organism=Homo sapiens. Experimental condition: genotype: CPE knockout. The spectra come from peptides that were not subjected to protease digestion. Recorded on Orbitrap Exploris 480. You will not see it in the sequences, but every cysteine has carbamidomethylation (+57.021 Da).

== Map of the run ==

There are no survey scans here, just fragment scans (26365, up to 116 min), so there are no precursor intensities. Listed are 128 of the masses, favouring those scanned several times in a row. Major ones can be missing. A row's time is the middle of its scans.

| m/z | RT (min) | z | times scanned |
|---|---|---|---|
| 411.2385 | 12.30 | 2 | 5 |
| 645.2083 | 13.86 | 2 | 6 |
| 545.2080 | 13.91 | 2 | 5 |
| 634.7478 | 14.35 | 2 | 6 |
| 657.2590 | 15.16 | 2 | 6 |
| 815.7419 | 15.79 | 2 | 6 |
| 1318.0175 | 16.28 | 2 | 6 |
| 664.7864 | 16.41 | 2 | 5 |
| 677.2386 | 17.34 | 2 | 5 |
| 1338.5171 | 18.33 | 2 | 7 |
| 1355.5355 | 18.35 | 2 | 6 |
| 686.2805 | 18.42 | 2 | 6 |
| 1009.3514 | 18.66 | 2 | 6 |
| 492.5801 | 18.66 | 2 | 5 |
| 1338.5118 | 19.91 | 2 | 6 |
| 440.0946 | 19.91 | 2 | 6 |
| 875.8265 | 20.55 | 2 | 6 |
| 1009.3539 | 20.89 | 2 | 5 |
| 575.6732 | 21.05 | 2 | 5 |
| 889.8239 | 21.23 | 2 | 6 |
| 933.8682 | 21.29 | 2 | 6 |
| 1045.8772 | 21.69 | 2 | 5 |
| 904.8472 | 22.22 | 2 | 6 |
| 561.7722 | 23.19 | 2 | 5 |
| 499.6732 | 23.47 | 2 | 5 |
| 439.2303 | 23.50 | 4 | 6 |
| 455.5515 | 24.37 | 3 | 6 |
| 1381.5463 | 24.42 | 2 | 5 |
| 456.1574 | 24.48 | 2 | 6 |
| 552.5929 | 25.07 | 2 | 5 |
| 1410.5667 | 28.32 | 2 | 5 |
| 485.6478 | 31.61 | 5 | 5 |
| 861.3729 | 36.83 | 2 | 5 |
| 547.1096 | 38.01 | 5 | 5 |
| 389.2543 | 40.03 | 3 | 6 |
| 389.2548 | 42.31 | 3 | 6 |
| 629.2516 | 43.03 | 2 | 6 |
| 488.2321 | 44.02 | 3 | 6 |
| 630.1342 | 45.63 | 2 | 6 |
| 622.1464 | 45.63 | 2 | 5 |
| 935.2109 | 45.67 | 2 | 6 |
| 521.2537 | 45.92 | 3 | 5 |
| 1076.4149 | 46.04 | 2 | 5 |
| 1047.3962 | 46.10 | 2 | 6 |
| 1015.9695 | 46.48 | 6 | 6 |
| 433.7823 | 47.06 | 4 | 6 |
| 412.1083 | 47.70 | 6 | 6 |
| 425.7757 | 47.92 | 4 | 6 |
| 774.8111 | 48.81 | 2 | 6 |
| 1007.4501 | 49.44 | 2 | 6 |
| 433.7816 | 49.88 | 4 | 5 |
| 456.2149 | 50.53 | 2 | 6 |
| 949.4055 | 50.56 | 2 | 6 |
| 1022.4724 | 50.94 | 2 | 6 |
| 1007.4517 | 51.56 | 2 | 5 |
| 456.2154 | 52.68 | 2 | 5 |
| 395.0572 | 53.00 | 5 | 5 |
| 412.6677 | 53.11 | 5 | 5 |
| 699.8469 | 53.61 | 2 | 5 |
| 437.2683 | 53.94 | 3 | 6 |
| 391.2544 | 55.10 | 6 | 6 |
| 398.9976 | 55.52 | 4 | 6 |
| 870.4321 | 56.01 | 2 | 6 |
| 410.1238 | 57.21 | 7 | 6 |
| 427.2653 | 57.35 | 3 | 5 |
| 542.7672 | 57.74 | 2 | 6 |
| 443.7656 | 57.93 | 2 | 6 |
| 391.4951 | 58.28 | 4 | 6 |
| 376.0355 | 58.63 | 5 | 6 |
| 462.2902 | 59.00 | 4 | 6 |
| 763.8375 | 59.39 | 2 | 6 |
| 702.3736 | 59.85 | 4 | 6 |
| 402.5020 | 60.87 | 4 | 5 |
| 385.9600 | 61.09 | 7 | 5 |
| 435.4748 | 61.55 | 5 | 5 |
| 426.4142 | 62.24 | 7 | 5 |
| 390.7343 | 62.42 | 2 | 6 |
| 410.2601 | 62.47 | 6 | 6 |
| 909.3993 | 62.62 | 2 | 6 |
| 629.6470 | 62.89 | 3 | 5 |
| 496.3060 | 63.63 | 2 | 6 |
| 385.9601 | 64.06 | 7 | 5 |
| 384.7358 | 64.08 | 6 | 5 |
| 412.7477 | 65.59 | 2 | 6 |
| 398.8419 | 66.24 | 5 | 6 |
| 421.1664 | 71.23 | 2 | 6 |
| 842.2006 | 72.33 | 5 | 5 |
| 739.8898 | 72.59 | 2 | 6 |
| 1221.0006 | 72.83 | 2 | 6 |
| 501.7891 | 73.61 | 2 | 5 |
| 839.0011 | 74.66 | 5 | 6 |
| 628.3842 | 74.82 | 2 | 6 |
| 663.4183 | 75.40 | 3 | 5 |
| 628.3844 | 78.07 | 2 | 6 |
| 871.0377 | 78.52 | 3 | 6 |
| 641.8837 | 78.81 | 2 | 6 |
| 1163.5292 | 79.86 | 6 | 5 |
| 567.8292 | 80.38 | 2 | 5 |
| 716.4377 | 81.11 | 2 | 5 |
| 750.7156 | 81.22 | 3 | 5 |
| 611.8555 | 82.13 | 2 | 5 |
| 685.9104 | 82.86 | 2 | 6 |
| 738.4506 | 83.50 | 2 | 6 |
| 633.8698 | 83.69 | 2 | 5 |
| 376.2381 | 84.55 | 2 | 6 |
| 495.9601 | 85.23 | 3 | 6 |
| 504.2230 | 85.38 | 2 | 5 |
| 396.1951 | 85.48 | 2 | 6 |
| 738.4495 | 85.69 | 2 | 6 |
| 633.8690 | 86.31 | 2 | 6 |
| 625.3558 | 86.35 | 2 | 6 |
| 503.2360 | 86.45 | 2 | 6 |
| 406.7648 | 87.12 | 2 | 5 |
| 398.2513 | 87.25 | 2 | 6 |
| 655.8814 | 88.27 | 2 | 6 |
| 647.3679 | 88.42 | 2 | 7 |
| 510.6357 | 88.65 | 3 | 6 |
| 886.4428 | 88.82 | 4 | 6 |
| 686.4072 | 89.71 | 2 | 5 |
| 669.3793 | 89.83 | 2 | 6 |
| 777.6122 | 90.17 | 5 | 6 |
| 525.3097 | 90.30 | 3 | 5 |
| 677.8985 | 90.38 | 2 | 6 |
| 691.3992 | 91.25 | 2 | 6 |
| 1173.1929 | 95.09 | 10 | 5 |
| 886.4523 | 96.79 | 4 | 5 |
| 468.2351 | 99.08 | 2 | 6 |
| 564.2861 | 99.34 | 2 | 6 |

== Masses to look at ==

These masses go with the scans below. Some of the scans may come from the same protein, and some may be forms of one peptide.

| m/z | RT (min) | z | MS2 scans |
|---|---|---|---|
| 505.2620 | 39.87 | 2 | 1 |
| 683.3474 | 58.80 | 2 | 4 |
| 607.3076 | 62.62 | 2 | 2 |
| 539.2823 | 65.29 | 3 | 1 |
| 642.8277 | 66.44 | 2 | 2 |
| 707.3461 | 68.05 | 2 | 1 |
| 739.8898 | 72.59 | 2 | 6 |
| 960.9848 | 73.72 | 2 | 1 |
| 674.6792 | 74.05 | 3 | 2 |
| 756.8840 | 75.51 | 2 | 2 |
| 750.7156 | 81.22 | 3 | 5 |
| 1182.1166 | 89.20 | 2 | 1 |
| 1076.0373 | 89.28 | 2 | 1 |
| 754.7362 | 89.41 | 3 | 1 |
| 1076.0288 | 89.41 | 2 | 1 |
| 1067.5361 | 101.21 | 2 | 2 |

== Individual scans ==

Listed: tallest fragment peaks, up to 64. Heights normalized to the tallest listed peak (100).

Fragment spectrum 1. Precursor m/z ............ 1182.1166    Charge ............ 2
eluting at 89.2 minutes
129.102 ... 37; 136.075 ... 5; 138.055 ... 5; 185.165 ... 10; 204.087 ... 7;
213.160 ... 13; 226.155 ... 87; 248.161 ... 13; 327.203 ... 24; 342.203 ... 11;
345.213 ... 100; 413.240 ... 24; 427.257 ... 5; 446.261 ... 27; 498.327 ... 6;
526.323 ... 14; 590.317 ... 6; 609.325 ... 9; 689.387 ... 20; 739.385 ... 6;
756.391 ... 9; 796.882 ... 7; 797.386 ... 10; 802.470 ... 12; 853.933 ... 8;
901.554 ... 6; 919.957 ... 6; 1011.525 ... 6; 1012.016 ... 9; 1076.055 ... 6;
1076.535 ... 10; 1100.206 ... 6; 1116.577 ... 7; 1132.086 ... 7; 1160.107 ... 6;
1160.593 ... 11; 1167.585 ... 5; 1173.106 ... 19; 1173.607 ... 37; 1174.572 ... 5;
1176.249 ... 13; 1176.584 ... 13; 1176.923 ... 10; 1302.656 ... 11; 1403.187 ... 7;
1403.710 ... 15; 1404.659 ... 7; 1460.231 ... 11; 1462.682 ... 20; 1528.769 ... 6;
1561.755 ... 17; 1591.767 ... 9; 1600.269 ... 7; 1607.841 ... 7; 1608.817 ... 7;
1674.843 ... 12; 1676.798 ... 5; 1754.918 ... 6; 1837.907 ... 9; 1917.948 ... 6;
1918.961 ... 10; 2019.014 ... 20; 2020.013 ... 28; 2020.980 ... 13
Peaks accounted for:
* 248.161 = y2 +KT
* 345.213 = y3 +P
* 446.261 = y4 +T
* 609.325 = y5 +Y
* 756.391 = y6 +F
* 1116.577 = y9 +RGF
* 1302.656 = y11 +GE
* 1462.682 = y12 +C
* 1561.755 = y13 +V
* 1674.843 = y14 +L
* 1837.907 = y15 +Y
* 1011.525 = y17(2+) +AL
* 213.160 = b2 +LV
* 342.203 = b3 +E
* 413.240 = b4 +A
* 526.323 = b5 +L
* 689.387 = b6 +Y
* 802.470 = b7 +L
* 901.554 = b8 +V
* 1403.710 = b12
* 1607.841 = b14 +GF
* 1754.918 = b15 +F
* 1917.948 = b16 +Y
* 2019.014 = b17 +T
* 327.203 = y3-H2O
* 185.165 = a2
* 498.327 = a5
* 1173.106 = parent-H2O(2+)
* 1173.607 = parent-NH3(2+)
* 226.155 = int(PK)
* 136.075 = imm Y
* 1918.961 = b16 13C
* 2020.013 = b17 13C
Peptide: LVEALYLVCGERGFFYTPKT
Assignment confidence: 0.99
Close rivals: nothing close

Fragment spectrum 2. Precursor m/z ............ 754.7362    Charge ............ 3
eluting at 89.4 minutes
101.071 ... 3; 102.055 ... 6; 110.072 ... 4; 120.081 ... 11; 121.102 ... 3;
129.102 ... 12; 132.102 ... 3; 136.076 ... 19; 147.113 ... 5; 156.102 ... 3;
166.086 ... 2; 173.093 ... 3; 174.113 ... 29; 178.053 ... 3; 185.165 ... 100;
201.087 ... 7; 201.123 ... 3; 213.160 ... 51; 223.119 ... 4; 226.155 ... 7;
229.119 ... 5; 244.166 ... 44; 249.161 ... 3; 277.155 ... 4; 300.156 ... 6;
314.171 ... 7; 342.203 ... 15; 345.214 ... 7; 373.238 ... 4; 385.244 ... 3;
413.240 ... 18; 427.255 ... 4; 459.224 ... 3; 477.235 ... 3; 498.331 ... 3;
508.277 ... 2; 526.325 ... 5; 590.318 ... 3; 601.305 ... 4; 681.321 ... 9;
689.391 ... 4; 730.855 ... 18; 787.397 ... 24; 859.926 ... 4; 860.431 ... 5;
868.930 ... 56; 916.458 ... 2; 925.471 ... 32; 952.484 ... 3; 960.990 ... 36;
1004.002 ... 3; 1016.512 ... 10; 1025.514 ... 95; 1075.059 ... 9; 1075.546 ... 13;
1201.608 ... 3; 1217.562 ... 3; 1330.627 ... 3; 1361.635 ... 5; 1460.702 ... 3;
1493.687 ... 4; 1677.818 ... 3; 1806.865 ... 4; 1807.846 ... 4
Compared with scan 1, this peptide measures about 101.03 Da lighter. The peaks in common include scan 1's b2, b3, b4, b5 and b6. Moved by the same mass, divided by the ion's charge: that scan's y11 to 1201.608 (y10 here), y12 to 1361.635 (y11 here), y13 to 1460.702 (y12 here), y17(2+) to 960.990 (y16(2+) here).
Peaks accounted for:
* 147.113 = y1 +K
* 244.166 = y2 +P
* 345.214 = y3 +T
* 508.277 = y4 +Y
* 1201.608 = y10
* 601.305 = y10(2+)
* 1361.635 = y11 +C
* 681.321 = y11(2+)
* 1460.702 = y12 +V
* 730.855 = y12(2+)
* 787.397 = y13(2+) +L
* 868.930 = y14(2+) +Y
* 925.471 = y15(2+) +L
* 960.990 = y16(2+) +A
* 1025.514 = y17(2+) +E
* 213.160 = b2 +LV
* 342.203 = b3 +E
* 413.240 = b4 +A
* 526.325 = b5 +L
* 689.391 = b6 +Y
* 129.102 = y1-H2O
* 226.155 = y2-H2O
* 859.926 = y14-H2O(2+)
* 916.458 = y15-H2O(2+)
* 952.484 = y16-NH3(2+)
* 1016.512 = y17-H2O(2+)
* 185.165 = a2
* 385.244 = a4
* 498.331 = a5
* 173.093 = int(EA-CO)
* 201.087 = int(EA)
* 201.123 = int(VE-CO)
* 229.119 = int(VE)
* 249.161 = int(LY-CO)
* 277.155 = int(LY)
* 300.156 = int(VEA)
* 314.171 = int(EAL)
* 477.235 = int(EALY)
* 102.055 = imm E
* 120.081 = imm F
* 136.076 = imm Y
* 860.431 = y14-H2O(2+) 13C
Peptide: LVEALYLVCGERGFFYTPK
Assignment confidence: 0.90
Close rivals: nothing close

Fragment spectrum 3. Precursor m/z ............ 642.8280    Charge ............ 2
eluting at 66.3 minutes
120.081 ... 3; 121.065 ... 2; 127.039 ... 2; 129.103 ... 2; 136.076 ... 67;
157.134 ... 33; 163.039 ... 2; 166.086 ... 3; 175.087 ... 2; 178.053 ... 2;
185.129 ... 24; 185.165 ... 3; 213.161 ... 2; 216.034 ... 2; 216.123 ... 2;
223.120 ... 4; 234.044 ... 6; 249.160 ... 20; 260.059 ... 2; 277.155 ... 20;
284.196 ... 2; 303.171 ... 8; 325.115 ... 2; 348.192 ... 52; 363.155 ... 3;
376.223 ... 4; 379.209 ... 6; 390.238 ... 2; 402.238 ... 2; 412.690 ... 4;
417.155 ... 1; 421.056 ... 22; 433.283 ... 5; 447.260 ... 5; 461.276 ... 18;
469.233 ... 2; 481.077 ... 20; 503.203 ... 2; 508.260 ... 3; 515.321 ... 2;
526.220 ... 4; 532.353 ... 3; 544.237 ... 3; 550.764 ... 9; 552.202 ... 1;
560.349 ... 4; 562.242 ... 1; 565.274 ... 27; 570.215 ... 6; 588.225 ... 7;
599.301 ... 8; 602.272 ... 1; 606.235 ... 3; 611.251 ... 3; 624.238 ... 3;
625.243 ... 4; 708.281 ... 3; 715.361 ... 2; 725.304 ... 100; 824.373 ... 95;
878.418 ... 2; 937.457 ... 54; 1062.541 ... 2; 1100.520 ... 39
Peaks accounted for:
* 166.086 = y1 +F
* 379.209 = y3 +RG
* 565.274 = y5 +GE
* 725.304 = y6 +C
* 363.155 = y6(2+)
* 824.373 = y7 +V
* 412.690 = y7(2+)
* 937.457 = y8 +L
* 469.233 = y8(2+)
* 1100.520 = y9 +Y
* 550.764 = y9(2+)
* 185.129 = b2 +AL
* 348.192 = b3 +Y
* 461.276 = b4 +L
* 560.349 = b5 +V
* 1062.541 = b9
* 708.281 = y6-NH3
* 157.134 = a2
* 433.283 = a4
* 532.353 = a5
* 185.165 = int(LV-CO)
* 213.161 = int(LV)
* 249.160 = int(LY-CO)
* 277.155 = int(LY)
* 376.223 = int(YLV)
* 390.238 = int(LYL)
* 503.203 = int(CGER)
* 120.081 = imm F
* 136.076 = imm Y
Peptide: ALYLVCGERGF
Assignment confidence: 0.99
Close rivals: nothing close

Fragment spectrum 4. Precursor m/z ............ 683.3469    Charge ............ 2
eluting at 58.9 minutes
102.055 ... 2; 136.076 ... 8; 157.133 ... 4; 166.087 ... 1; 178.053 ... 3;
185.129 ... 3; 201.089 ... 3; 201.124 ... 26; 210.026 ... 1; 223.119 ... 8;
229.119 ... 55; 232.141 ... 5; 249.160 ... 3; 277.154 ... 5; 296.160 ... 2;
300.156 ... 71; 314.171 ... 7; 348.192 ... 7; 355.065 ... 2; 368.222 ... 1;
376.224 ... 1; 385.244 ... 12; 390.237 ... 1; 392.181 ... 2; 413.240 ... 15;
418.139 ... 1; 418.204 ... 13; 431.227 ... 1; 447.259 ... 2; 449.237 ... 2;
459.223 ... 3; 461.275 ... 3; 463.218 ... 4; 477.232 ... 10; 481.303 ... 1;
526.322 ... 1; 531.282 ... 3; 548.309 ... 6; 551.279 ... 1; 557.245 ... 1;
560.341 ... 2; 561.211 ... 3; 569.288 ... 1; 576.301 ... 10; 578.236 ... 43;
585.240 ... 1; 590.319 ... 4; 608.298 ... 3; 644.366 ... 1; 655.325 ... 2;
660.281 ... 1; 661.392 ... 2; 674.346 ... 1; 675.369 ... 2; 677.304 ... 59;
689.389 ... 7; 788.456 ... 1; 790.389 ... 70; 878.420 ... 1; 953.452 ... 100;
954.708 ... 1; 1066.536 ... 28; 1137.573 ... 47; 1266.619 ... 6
Peaks accounted for:
* 232.141 = y2 +RG
* 418.204 = y4 +GE
* 578.236 = y5 +C
* 677.304 = y6 +V
* 790.389 = y7 +L
* 953.452 = y8 +Y
* 477.232 = y8(2+)
* 1066.536 = y9 +L
* 1137.573 = y10 +A
* 569.288 = y10(2+)
* 1266.619 = y11 +E
* 229.119 = b2 +VE
* 300.156 = b3 +A
* 413.240 = b4 +L
* 576.301 = b5 +Y
* 689.389 = b6 +L
* 788.456 = b7 +V
* 561.211 = y5-NH3
* 660.281 = y6-NH3
* 201.124 = a2
* 385.244 = a4
* 548.309 = a5
* 661.392 = a6
* 674.346 = parent-H2O(2+)
* 157.133 = int(AL-CO)
* 185.129 = int(AL)
* 201.089 = int(EA)
* 249.160 = int(LY-CO)
* 277.154 = int(LY)
* 296.160 = int(EAL-H2O)
* 314.171 = int(EAL)
* 348.192 = int(ALY)
* 376.224 = int(YLV)
* 390.237 = int(LYL)
* 461.275 = int(ALYL)
* 102.055 = imm E
* 136.076 = imm Y
Peptide: VEALYLVCGERG
Assignment confidence: 0.99
Close rivals: nothing close

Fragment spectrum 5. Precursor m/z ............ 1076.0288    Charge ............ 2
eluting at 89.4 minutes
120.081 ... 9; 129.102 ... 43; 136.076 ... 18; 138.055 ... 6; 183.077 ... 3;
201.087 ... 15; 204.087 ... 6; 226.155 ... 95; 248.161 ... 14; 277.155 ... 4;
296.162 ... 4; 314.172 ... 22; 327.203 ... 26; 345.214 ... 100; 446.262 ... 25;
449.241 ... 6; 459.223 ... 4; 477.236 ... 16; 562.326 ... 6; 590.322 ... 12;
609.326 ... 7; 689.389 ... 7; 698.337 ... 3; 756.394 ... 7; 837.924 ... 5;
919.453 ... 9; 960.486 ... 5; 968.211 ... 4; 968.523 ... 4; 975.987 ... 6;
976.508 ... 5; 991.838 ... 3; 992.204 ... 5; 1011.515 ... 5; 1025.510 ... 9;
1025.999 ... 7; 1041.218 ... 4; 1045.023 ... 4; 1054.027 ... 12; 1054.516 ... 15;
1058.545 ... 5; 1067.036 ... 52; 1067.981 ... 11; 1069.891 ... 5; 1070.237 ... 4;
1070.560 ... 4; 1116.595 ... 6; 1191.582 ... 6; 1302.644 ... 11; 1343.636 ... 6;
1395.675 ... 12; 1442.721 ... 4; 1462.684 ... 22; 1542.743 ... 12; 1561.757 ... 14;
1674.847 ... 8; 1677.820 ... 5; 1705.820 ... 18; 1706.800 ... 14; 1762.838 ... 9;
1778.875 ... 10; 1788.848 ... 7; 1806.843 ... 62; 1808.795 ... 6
Relative to scan 1, the neutral mass is about 212.18 Da lighter. Recurring here: that scan's y5, y6, y9, y11, y12, y13, y14 and y17(2+). Moved by the same mass: scan 1's b8 to 689.389 (b6 here), b14 to 1395.675 (b12 here), b15 to 1542.743 (b13 here), b17 to 1806.843 (b15 here).
Peaks accounted for:
* 248.161 = y2 +KT
* 345.214 = y3 +P
* 446.262 = y4 +T
* 609.326 = y5 +Y
* 756.394 = y6 +F
* 960.486 = y8 +GF
* 1116.595 = y9 +R
* 1302.644 = y11 +GE
* 1462.684 = y12 +C
* 1561.757 = y13 +V
* 1674.847 = y14 +L
* 837.924 = y14(2+)
* 919.453 = y15(2+) +Y
* 975.987 = y16(2+) +L
* 1011.515 = y17(2+) +A
* 201.087 = b2 +EA
* 314.172 = b3 +L
* 477.236 = b4 +Y
* 590.322 = b5 +L
* 689.389 = b6 +V
* 1191.582 = b10
* 1395.675 = b12 +GF
* 698.337 = b12(2+)
* 1542.743 = b13 +F
* 1705.820 = b14 +Y
* 1806.843 = b15 +T
* 327.203 = y3-H2O
* 183.077 = b2-H2O
* 296.162 = b3-H2O
* 459.223 = b4-H2O
* 1788.848 = b15-H2O
* 449.241 = a4
* 562.326 = a5
* 1677.820 = a14
* 1067.036 = parent-H2O(2+)
* 226.155 = int(PK)
* 277.155 = int(LY)
* 120.081 = imm F
* 136.076 = imm Y
Peptide: EALYLVCGERGFFYTPKT
Assignment confidence: 0.99
Close rivals: nothing close

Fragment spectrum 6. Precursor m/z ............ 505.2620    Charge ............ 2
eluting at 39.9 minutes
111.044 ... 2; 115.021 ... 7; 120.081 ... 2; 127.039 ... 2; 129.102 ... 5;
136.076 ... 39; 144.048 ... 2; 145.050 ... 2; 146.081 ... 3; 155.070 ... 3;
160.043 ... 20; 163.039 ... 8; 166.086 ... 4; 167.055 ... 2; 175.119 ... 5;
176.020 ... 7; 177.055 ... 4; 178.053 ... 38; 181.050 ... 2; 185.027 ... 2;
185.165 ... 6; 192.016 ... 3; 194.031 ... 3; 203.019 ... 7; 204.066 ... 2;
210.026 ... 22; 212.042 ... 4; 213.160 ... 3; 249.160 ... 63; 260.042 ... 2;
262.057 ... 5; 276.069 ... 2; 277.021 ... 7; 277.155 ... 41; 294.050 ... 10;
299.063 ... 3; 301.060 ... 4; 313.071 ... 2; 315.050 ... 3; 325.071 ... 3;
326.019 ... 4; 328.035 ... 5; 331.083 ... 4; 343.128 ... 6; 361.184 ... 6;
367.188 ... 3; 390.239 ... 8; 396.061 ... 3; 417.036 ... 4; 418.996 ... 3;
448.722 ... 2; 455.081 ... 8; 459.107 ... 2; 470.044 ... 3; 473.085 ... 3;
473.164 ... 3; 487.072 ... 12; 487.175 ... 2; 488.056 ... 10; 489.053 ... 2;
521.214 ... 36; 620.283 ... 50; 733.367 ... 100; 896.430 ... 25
Peaks accounted for:
* 175.119 = y1 +R
* 361.184 = y3 +GE
* 521.214 = y4 +C
* 620.283 = y5 +V
* 733.367 = y6 +L
* 367.188 = y6(2+)
* 896.430 = y7 +Y
* 448.722 = y7(2+)
* 277.155 = b2 +LY
* 390.239 = b3 +L
* 249.160 = a2
* 185.165 = int(LV-CO)
* 213.160 = int(LV)
* 136.076 = imm Y
Peptide: LYLVCGER
Assignment confidence: 0.99
Close rivals: nothing close

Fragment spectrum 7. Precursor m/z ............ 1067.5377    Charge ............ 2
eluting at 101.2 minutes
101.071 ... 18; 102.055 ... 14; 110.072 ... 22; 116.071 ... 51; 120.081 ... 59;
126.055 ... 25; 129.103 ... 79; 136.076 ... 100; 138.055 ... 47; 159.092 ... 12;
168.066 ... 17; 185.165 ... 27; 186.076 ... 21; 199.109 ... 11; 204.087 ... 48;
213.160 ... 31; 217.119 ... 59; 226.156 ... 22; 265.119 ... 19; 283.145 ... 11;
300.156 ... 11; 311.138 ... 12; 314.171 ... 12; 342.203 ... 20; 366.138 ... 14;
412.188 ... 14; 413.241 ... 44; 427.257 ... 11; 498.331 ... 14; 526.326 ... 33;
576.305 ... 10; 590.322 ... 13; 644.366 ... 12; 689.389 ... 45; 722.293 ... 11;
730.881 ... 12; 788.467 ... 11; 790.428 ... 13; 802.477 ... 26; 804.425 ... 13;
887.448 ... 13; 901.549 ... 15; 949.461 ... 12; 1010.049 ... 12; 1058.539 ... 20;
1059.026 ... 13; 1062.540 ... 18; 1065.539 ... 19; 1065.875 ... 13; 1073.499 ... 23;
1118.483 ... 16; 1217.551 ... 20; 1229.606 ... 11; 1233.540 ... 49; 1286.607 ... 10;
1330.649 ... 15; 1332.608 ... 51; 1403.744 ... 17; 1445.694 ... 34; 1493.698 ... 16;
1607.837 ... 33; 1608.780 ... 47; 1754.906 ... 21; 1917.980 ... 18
Against scan 2, the neutral mass is about 128.13 Da lighter. The peaks in common include scan 2's b2, b3, b4, b5 and b6. Moved by the same mass: scan 2's y10 to 1073.499 (y9 here).
Peaks accounted for:
* 116.071 = y1 +P
* 217.119 = y2 +T
* 887.448 = y7
* 1073.499 = y9 +GE
* 1233.540 = y10 +C
* 1332.608 = y11 +V
* 1445.694 = y12 +L
* 1608.780 = y13 +Y
* 213.160 = b2 +LV
* 342.203 = b3 +E
* 413.241 = b4 +A
* 526.326 = b5 +L
* 689.389 = b6 +Y
* 802.477 = b7 +L
* 901.549 = b8 +V
* 1403.744 = b12
* 730.881 = b13(2+) +G
* 1607.837 = b14 +F
* 804.425 = b14(2+)
* 1754.906 = b15 +F
* 1917.980 = b16 +Y
* 199.109 = y2-H2O
* 185.165 = a2
* 498.331 = a5
* 1058.539 = parent-H2O(2+)
* 1059.026 = parent-NH3(2+)
* 265.119 = int(YT)
* 283.145 = int(FY-CO)
* 300.156 = int(VEA)
* 311.138 = int(FY)
* 314.171 = int(EAL)
* 412.188 = int(FYT)
* 102.055 = imm E
* 120.081 = imm F
* 136.076 = imm Y
Peptide: LVEALYLVCGERGFFYTP
Assignment confidence: 0.99
Close rivals: nothing close

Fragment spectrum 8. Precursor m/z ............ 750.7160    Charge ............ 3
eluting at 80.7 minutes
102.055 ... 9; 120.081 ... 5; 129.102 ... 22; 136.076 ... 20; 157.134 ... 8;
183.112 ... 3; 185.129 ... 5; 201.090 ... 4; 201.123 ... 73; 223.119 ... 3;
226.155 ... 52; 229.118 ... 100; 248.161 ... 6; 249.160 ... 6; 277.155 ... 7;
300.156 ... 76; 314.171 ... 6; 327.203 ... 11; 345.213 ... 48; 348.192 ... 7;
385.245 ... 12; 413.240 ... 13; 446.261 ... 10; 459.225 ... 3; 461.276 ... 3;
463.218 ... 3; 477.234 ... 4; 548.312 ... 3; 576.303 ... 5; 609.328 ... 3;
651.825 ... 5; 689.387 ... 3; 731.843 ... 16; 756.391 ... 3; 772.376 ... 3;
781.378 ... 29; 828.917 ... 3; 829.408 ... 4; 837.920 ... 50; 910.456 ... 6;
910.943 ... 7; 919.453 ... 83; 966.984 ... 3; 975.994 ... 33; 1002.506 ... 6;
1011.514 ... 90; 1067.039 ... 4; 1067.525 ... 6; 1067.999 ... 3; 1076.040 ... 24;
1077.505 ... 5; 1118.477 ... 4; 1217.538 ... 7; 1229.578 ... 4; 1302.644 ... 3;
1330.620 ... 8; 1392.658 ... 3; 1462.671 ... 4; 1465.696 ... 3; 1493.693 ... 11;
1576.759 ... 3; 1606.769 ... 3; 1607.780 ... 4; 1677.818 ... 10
Compared with scan 5, the neutral mass is about 99.08 Da heavier. Shared peaks include scan 5's y5, y6, y11, y12, y14(2+), y15(2+), y16(2+) and y17(2+).
Peaks accounted for:
* 248.161 = y2 +KT
* 345.213 = y3 +P
* 446.261 = y4 +T
* 609.328 = y5 +Y
* 756.391 = y6 +F
* 1302.644 = y11
* 651.825 = y11(2+)
* 1462.671 = y12 +C
* 731.843 = y12(2+)
* 781.378 = y13(2+) +V
* 837.920 = y14(2+) +L
* 919.453 = y15(2+) +Y
* 975.994 = y16(2+) +L
* 1011.514 = y17(2+) +A
* 1076.040 = y18(2+) +E
* 229.118 = b2 +VE
* 300.156 = b3 +A
* 413.240 = b4 +L
* 576.303 = b5 +Y
* 689.387 = b6 +L
* 102.055 = y1-H2O
* 327.203 = y3-H2O
* 772.376 = y13-H2O(2+)
* 828.917 = y14-H2O(2+)
* 829.408 = y14-NH3(2+)
* 910.943 = y15-NH3(2+)
* 966.984 = y16-H2O(2+)
* 1002.506 = y17-H2O(2+)
* 1067.525 = y18-NH3(2+)
* 201.123 = a2
* 385.245 = a4
* 548.312 = a5
* 157.134 = int(AL-CO)
* 185.129 = int(AL)
* 226.155 = int(PK)
* 249.160 = int(LY-CO)
* 277.155 = int(LY)
* 314.171 = int(EAL)
* 348.192 = int(ALY)
* 461.276 = int(ALYL)
* 477.234 = int(EALY)
* 120.081 = imm F
* 136.076 = imm Y
Peptide: VEALYLVCGERGFFYTPKT
Assignment confidence: 0.99
Close rivals: nothing close

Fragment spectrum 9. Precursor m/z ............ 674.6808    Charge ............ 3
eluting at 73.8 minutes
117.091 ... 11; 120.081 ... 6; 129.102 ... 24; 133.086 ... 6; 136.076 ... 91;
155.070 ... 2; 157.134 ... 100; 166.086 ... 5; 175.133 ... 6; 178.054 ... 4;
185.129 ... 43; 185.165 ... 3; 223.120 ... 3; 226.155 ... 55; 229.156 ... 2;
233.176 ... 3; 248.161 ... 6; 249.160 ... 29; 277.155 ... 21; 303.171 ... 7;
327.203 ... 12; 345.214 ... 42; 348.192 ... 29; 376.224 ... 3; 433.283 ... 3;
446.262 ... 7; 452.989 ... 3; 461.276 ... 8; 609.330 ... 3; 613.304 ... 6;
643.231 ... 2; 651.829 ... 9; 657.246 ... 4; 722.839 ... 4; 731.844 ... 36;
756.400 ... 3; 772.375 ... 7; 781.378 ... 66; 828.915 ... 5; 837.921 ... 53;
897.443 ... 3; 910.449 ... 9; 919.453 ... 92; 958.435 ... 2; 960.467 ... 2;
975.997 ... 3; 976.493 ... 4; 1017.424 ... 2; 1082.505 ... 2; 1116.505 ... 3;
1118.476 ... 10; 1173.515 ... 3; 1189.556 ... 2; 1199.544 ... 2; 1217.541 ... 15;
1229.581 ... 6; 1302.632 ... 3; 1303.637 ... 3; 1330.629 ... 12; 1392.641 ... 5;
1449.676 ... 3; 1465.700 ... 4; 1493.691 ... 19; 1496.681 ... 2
Against scan 5, the neutral mass is about 129.02 Da lighter. Recurring here: that scan's y2, y3, y4, y5, y6, y14(2+), y15(2+) and y16(2+).
Peaks accounted for:
* 248.161 = y2 +KT
* 345.214 = y3 +P
* 446.262 = y4 +T
* 609.330 = y5 +Y
* 756.400 = y6 +F
* 651.829 = y11(2+)
* 731.844 = y12(2+) +C
* 781.378 = y13(2+) +V
* 837.921 = y14(2+) +L
* 919.453 = y15(2+) +Y
* 613.304 = y15(3+)
* 975.997 = y16(2+) +L
* 185.129 = b2 +AL
* 348.192 = b3 +Y
* 461.276 = b4 +L
* 327.203 = y3-H2O
* 722.839 = y12-H2O(2+)
* 772.375 = y13-H2O(2+)
* 828.915 = y14-H2O(2+)
* 910.449 = y15-H2O(2+)
* 157.134 = a2
* 433.283 = a4
* 226.155 = int(PK)
* 249.160 = int(LY-CO)
* 277.155 = int(LY)
* 376.224 = int(YLV)
* 120.081 = imm F
* 136.076 = imm Y
* 976.493 = y16(2+) 13C
Peptide: ALYLVCGERGFFYTPKT
Assignment confidence: 0.99
Close rivals: nothing close

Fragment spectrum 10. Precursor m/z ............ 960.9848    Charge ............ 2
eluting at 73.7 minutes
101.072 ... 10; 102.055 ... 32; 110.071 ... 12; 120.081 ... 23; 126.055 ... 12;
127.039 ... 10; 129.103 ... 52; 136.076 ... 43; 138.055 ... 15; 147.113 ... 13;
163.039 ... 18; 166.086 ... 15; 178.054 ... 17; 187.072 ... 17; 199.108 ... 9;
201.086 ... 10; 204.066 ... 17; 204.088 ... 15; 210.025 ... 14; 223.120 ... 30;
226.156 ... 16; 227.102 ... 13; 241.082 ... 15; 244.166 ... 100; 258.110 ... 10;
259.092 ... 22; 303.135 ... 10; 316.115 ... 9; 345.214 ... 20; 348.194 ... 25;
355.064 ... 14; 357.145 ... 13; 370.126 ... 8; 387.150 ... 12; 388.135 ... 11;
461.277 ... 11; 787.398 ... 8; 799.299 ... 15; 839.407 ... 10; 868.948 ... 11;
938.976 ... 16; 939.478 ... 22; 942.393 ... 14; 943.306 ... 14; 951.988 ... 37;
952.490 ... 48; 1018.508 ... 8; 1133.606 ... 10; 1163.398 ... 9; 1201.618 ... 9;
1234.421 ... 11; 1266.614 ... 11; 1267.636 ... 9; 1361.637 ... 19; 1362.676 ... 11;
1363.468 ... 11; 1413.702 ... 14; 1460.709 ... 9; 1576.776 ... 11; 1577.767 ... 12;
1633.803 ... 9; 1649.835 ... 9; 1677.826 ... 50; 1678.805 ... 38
Relative to scan 9, this peptide measures about 101.07 Da lighter. Shared peaks include that scan's b3 and b4. Shifted by that mass, divided by the ion's charge: scan 9's y14(2+) to 787.398 (y13(2+) here).
Peaks accounted for:
* 147.113 = y1 +K
* 244.166 = y2 +P
* 345.214 = y3 +T
* 1201.618 = y10
* 1361.637 = y11 +C
* 1460.709 = y12 +V
* 787.398 = y13(2+) +L
* 348.194 = b3 +ALY
* 461.277 = b4 +L
* 1266.614 = b11
* 1413.702 = b12 +F
* 1576.776 = b13 +Y
* 1677.826 = b14 +T
* 839.407 = b14(2+)
* 129.103 = y1-H2O
* 226.156 = y2-H2O
* 951.988 = parent-H2O(2+)
* 952.490 = parent-NH3(2+)
* 187.072 = int(GE)
* 199.108 = int(TP)
* 102.055 = imm E
* 120.081 = imm F
* 136.076 = imm Y
* 1577.767 = b13 13C
Peptide: ALYLVCGERGFFYTPK
Assignment confidence: 0.99
Close rivals: nothing close

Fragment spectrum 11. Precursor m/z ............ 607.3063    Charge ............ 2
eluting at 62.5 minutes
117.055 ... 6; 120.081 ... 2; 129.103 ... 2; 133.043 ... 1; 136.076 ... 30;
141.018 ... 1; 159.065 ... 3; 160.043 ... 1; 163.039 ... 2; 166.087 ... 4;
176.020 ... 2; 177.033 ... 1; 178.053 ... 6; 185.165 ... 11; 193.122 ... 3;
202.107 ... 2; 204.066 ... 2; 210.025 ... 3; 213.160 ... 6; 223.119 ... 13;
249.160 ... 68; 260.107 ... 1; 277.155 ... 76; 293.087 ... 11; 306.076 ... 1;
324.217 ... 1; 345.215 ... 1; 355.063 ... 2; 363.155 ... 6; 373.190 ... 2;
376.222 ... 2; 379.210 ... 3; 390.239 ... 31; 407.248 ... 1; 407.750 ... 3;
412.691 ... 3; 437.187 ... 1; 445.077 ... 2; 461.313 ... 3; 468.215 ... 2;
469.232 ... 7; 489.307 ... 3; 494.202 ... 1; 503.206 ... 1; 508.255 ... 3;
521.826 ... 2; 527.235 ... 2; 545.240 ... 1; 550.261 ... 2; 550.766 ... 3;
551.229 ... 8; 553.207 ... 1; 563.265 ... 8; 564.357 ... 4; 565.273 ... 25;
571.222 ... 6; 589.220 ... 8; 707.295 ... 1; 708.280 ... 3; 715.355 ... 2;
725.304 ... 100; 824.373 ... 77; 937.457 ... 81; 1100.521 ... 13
Relative to scan 3, this peptide measures about 71.04 Da lighter. The peaks in common include scan 3's y6, y6(2+), y7, y7(2+), y8, y8(2+), y9 and y9(2+). Moved by the same mass: scan 3's b3 to 277.155 (b2 here), b4 to 390.239 (b3 here), b5 to 489.307 (b4 here).
Peaks accounted for:
* 166.087 = y1 +F
* 379.210 = y3 +RG
* 508.255 = y4 +E
* 565.273 = y5 +G
* 725.304 = y6 +C
* 363.155 = y6(2+)
* 824.373 = y7 +V
* 412.691 = y7(2+)
* 937.457 = y8 +L
* 469.232 = y8(2+)
* 1100.521 = y9 +Y
* 550.766 = y9(2+)
* 277.155 = b2 +LY
* 390.239 = b3 +L
* 489.307 = b4 +V
* 707.295 = y6-H2O
* 708.280 = y6-NH3
* 249.160 = a2
* 461.313 = a4
* 185.165 = int(LV-CO)
* 213.160 = int(LV)
* 260.107 = int(VC)
* 373.190 = int(LVC)
* 376.222 = int(YLV)
* 503.206 = int(CGER)
* 120.081 = imm F
* 133.043 = imm C(cam)
* 136.076 = imm Y
Peptide: LYLVCGERGF
Assignment confidence: 0.99
Close rivals: nothing close

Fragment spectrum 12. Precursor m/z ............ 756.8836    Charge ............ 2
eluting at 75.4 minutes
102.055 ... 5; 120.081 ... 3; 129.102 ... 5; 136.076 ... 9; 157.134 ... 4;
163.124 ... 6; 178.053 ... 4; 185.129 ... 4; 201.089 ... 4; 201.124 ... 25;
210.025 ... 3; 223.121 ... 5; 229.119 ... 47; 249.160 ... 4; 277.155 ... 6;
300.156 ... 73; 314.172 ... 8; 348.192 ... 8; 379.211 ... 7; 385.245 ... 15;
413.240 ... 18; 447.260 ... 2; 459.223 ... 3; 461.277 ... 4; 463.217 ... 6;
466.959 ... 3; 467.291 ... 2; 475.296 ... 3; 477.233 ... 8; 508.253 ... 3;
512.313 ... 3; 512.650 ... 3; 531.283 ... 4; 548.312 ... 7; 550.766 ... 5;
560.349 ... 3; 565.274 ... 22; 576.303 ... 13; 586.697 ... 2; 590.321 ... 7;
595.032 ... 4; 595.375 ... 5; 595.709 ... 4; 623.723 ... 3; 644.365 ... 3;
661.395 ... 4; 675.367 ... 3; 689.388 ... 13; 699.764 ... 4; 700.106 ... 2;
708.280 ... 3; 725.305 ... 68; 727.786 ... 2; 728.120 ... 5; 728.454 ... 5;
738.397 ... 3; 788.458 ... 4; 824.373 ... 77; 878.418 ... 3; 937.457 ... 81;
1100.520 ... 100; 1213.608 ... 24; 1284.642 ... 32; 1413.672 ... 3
Against scan 4, this peptide measures about 147.07 Da heavier. Shared peaks include that scan's b2, b3, b4, b5, b6 and b7. Moved by the same mass: that scan's y2 to 379.211 (y3 here), y4 to 565.274 (y5 here), y5 to 725.305 (y6 here), y6 to 824.373 (y7 here), y7 to 937.457 (y8 here).
Peaks accounted for:
* 379.211 = y3 +RGF
* 508.253 = y4 +E
* 565.274 = y5 +G
* 725.305 = y6 +C
* 824.373 = y7 +V
* 937.457 = y8 +L
* 1100.520 = y9 +Y
* 550.766 = y9(2+)
* 1213.608 = y10 +L
* 1284.642 = y11 +A
* 229.119 = b2 +VE
* 300.156 = b3 +A
* 413.240 = b4 +L
* 576.303 = b5 +Y
* 689.388 = b6 +L
* 788.458 = b7 +V
* 708.280 = y6-NH3
* 201.124 = a2
* 385.245 = a4
* 548.312 = a5
* 661.395 = a6
* 157.134 = int(AL-CO)
* 185.129 = int(AL)
* 201.089 = int(EA)
* 249.160 = int(LY-CO)
* 277.155 = int(LY)
* 314.172 = int(EAL)
* 348.192 = int(ALY)
* 461.277 = int(ALYL)
* 477.233 = int(EALY)
* 102.055 = imm E
* 120.081 = imm F
* 136.076 = imm Y
Peptide: VEALYLVCGERGF
Assignment confidence: 0.99
Close rivals: nothing close

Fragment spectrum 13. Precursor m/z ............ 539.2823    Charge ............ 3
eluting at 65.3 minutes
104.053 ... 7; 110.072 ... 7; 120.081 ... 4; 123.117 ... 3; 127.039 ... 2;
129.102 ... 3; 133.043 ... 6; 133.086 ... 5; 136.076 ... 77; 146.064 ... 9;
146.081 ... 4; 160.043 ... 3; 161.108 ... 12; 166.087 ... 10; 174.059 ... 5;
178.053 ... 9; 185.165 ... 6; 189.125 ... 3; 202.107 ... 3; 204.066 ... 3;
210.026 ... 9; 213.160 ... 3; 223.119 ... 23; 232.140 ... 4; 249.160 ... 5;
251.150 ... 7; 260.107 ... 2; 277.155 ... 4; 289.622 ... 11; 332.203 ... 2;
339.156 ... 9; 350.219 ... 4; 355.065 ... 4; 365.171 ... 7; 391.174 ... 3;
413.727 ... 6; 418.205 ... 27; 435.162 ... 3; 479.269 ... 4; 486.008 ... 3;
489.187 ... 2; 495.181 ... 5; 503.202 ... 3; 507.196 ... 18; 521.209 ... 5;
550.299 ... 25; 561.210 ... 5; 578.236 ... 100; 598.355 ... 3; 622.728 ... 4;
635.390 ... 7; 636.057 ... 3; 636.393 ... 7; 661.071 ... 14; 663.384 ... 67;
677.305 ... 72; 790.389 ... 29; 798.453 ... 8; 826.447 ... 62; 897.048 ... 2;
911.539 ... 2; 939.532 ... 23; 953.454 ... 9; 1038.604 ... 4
Compared with scan 4, the neutral mass is about 250.15 Da heavier. Shared peaks include that scan's y2, y4, y5, y6, y7 and y8. Shifted by that mass: that scan's b3 to 550.299 (b5 here), b4 to 663.384 (b6 here), b5 to 826.447 (b7 here), b6 to 939.532 (b8 here), b7 to 1038.604 (b9 here).
Peaks accounted for:
* 232.140 = y2 +RG
* 418.205 = y4 +GE
* 578.236 = y5 +C
* 289.622 = y5(2+)
* 677.305 = y6 +V
* 339.156 = y6(2+)
* 790.389 = y7 +L
* 953.454 = y8 +Y
* 251.150 = b2 +HL
* 350.219 = b3 +V
* 550.299 = b5 +EA
* 663.384 = b6 +L
* 826.447 = b7 +Y
* 413.727 = b7(2+)
* 939.532 = b8 +L
* 1038.604 = b9 +V
* 561.210 = y5-NH3
* 635.390 = a6
* 798.453 = a7
* 911.539 = a8
* 185.165 = int(LV-CO)
* 213.160 = int(LV)
* 249.160 = int(LY-CO)
* 260.107 = int(VC)
* 277.155 = int(LY)
* 503.202 = int(CGER)
* 110.072 = imm H
* 133.043 = imm C(cam)
* 136.076 = imm Y
Peptide: HLVEALYLVCGERG
Assignment confidence: 0.99
Close rivals: nothing close

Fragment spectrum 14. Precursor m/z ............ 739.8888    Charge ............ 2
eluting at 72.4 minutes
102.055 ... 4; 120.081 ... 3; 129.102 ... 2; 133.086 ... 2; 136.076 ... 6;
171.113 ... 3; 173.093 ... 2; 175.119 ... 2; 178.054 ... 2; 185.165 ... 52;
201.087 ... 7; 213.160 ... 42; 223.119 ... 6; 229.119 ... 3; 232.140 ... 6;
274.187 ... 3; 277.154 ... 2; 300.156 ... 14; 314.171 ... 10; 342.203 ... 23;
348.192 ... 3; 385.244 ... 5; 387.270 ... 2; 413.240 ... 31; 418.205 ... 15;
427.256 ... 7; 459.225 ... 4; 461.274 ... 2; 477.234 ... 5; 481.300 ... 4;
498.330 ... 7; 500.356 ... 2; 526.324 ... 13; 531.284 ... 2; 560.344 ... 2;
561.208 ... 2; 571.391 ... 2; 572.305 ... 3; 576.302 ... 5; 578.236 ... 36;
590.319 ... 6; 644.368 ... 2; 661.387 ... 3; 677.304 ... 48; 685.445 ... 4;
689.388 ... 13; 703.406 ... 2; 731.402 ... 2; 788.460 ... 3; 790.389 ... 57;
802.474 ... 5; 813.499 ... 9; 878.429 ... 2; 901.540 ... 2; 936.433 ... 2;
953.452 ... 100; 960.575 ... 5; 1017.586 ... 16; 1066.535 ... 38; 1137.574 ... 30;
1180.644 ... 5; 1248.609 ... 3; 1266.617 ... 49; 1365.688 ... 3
Relative to scan 4, this peptide measures about 113.08 Da heavier. Recurring here: that scan's y5, y6, y7, y8, y8(2+), y9, y10 and y11. Shifted by that mass: that scan's b2 to 342.203 (b3 here), b3 to 413.240 (b4 here), b4 to 526.324 (b5 here), b5 to 689.388 (b6 here), b6 to 802.474 (b7 here).
Peaks accounted for:
* 232.140 = y2 +RG
* 418.205 = y4 +GE
* 578.236 = y5 +C
* 677.304 = y6 +V
* 790.389 = y7 +L
* 953.452 = y8 +Y
* 477.234 = y8(2+)
* 1066.535 = y9 +L
* 1137.574 = y10 +A
* 1266.617 = y11 +E
* 1365.688 = y12 +V
* 213.160 = b2 +LV
* 342.203 = b3 +E
* 413.240 = b4 +A
* 526.324 = b5 +L
* 689.388 = b6 +Y
* 802.474 = b7 +L
* 901.540 = b8 +V
* 561.208 = y5-NH3
* 936.433 = y8-NH3
* 1248.609 = y11-H2O
* 185.165 = a2
* 385.244 = a4
* 498.330 = a5
* 173.093 = int(EA-CO)
* 201.087 = int(EA)
* 229.119 = int(VE)
* 277.154 = int(LY)
* 300.156 = int(VEA)
* 314.171 = int(EAL)
* 348.192 = int(ALY)
* 461.274 = int(ALYL)
* 102.055 = imm E
* 136.076 = imm Y
Peptide: LVEALYLVCGERG
Assignment confidence: 0.99
Close rivals: nothing close

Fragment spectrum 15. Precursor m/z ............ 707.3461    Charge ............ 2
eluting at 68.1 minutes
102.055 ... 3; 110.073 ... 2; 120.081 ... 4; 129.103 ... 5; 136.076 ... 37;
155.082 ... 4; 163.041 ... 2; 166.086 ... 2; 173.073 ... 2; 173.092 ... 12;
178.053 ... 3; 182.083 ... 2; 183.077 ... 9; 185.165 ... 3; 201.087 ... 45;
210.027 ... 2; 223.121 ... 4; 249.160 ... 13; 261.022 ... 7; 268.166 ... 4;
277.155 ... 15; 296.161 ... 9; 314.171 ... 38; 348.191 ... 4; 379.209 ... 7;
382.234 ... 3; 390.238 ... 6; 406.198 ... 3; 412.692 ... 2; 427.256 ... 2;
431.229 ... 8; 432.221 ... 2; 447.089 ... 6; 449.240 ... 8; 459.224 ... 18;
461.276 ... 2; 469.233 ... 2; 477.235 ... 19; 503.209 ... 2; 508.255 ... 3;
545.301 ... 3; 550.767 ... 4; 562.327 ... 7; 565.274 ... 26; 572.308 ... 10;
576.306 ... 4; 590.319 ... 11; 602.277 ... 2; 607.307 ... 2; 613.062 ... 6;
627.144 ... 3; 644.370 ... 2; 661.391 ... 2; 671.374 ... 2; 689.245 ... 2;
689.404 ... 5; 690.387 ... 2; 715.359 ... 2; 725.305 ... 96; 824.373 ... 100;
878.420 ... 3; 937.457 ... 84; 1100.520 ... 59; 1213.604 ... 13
Relative to scan 12, this peptide measures about 99.08 Da lighter. The peaks in common include scan 12's y4, y5, y6, y7, y8, y9, y9(2+) and y10. Shifted by that mass: scan 12's b3 to 201.087 (b2 here), b4 to 314.171 (b3 here), b5 to 477.235 (b4 here), b6 to 590.319 (b5 here).
Peaks accounted for:
* 166.086 = y1 +F
* 379.209 = y3 +RG
* 508.255 = y4 +E
* 565.274 = y5 +G
* 725.305 = y6 +C
* 824.373 = y7 +V
* 412.692 = y7(2+)
* 937.457 = y8 +L
* 469.233 = y8(2+)
* 1100.520 = y9 +Y
* 550.767 = y9(2+)
* 1213.604 = y10 +L
* 607.307 = y10(2+)
* 201.087 = b2 +EA
* 314.171 = b3 +L
* 477.235 = b4 +Y
* 590.319 = b5 +L
* 183.077 = b2-H2O
* 296.161 = b3-H2O
* 459.224 = b4-H2O
* 572.308 = b5-H2O
* 671.374 = b6-H2O
* 102.055 = a1
* 173.092 = a2
* 449.240 = a4
* 562.327 = a5
* 249.160 = int(LY-CO)
* 277.155 = int(LY)
* 348.191 = int(ALY)
* 390.238 = int(LYL)
* 461.276 = int(ALYL)
* 120.081 = imm F
* 136.076 = imm Y
Peptide: EALYLVCGERGF
Assignment confidence: 0.99
Close rivals: nothing close

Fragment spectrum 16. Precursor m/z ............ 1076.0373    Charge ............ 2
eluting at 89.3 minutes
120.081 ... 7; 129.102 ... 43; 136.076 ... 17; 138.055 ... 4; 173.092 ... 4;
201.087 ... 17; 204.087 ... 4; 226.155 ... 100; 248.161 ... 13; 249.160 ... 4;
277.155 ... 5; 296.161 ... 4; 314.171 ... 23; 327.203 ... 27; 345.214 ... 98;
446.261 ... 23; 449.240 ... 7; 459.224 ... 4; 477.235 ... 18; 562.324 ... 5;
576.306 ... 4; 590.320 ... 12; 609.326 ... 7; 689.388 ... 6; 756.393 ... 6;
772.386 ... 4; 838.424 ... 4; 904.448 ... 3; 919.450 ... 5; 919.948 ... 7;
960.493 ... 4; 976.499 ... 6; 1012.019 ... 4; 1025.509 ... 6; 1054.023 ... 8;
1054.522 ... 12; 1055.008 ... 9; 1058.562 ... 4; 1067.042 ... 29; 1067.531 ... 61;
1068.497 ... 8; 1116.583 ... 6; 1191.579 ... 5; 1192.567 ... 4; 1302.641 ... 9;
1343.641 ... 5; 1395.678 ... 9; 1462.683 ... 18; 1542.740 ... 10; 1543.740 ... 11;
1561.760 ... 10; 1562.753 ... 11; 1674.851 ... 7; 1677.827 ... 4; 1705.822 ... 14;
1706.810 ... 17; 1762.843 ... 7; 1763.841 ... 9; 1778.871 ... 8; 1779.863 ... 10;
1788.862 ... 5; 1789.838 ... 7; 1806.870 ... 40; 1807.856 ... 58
The same precursor as scan 5 and at about the same time. Recurring here: scan 5's y6, y8, y9, y11, y12, y13, y14 and y15(2+).
Peaks accounted for:
* 248.161 = y2 +KT
* 345.214 = y3 +P
* 446.261 = y4 +T
* 609.326 = y5 +Y
* 756.393 = y6 +F
* 960.493 = y8 +GF
* 1116.583 = y9 +R
* 1302.641 = y11 +GE
* 1462.683 = y12 +C
* 1561.760 = y13 +V
* 1674.851 = y14 +L
* 919.450 = y15(2+) +Y
* 201.087 = b2 +EA
* 314.171 = b3 +L
* 477.235 = b4 +Y
* 590.320 = b5 +L
* 689.388 = b6 +V
* 1191.579 = b10
* 1395.678 = b12 +GF
* 1542.740 = b13 +F
* 1705.822 = b14 +Y
* 1806.870 = b15 +T
* 327.203 = y3-H2O
* 1543.740 = y13-H2O
* 296.161 = b3-H2O
* 459.224 = b4-H2O
* 1788.862 = b15-H2O
* 1789.838 = b15-NH3
* 173.092 = a2
* 449.240 = a4
* 562.324 = a5
* 1067.531 = parent-NH3(2+)
* 226.155 = int(PK)
* 249.160 = int(LY-CO)
* 277.155 = int(LY)
* 120.081 = imm F
* 136.076 = imm Y
* 919.948 = y15(2+) 13C
* 1562.753 = y13 13C
Peptide: EALYLVCGERGFFYTPKT
Assignment confidence: 0.99
Close rivals: nothing close

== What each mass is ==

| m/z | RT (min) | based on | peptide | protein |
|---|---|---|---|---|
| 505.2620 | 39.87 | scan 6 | LYLVCGER | INS (or a close relative) |
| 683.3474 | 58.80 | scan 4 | VEALYLVCGERG | INS (or a close relative) |
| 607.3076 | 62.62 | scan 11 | LYLVCGERGF | INS (or a close relative) |
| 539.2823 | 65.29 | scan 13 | HLVEALYLVCGERG | INS (or a close relative) |
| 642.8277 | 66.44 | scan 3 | ALYLVCGERGF | INS (or a close relative) |
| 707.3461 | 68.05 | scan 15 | EALYLVCGERGF | INS (or a close relative) |
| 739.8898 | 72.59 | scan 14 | LVEALYLVCGERG | INS (or a close relative) |
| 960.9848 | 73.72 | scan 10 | ALYLVCGERGFFYTPK | INS (or a close relative) |
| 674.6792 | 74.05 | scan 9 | ALYLVCGERGFFYTPKT | INS (or a close relative) |
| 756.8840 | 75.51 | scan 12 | VEALYLVCGERGF | INS (or a close relative) |
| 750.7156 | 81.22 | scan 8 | VEALYLVCGERGFFYTPKT | INS (or a close relative) |
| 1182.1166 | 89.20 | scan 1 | LVEALYLVCGERGFFYTPKT | INS (or a close relative) |
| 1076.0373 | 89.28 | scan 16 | EALYLVCGERGFFYTPKT | INS (or a close relative) |
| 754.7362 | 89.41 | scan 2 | LVEALYLVCGERGFFYTPK | INS (or a close relative) |
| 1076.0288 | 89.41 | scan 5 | EALYLVCGERGFFYTPKT | INS (or a close relative) |
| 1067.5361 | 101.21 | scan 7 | LVEALYLVCGERGFFYTP | INS (or a close relative) |

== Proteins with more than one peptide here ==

- Scans 1, 2, 3, 4, 5, 6, 7, 8, 9, 10, 11, 12, 13, 14, 15 and 16: 15 peptides of Insulin (INS, P01308). These scans cover residues 34-54 of its 110 residues. Each could also come from a close relative.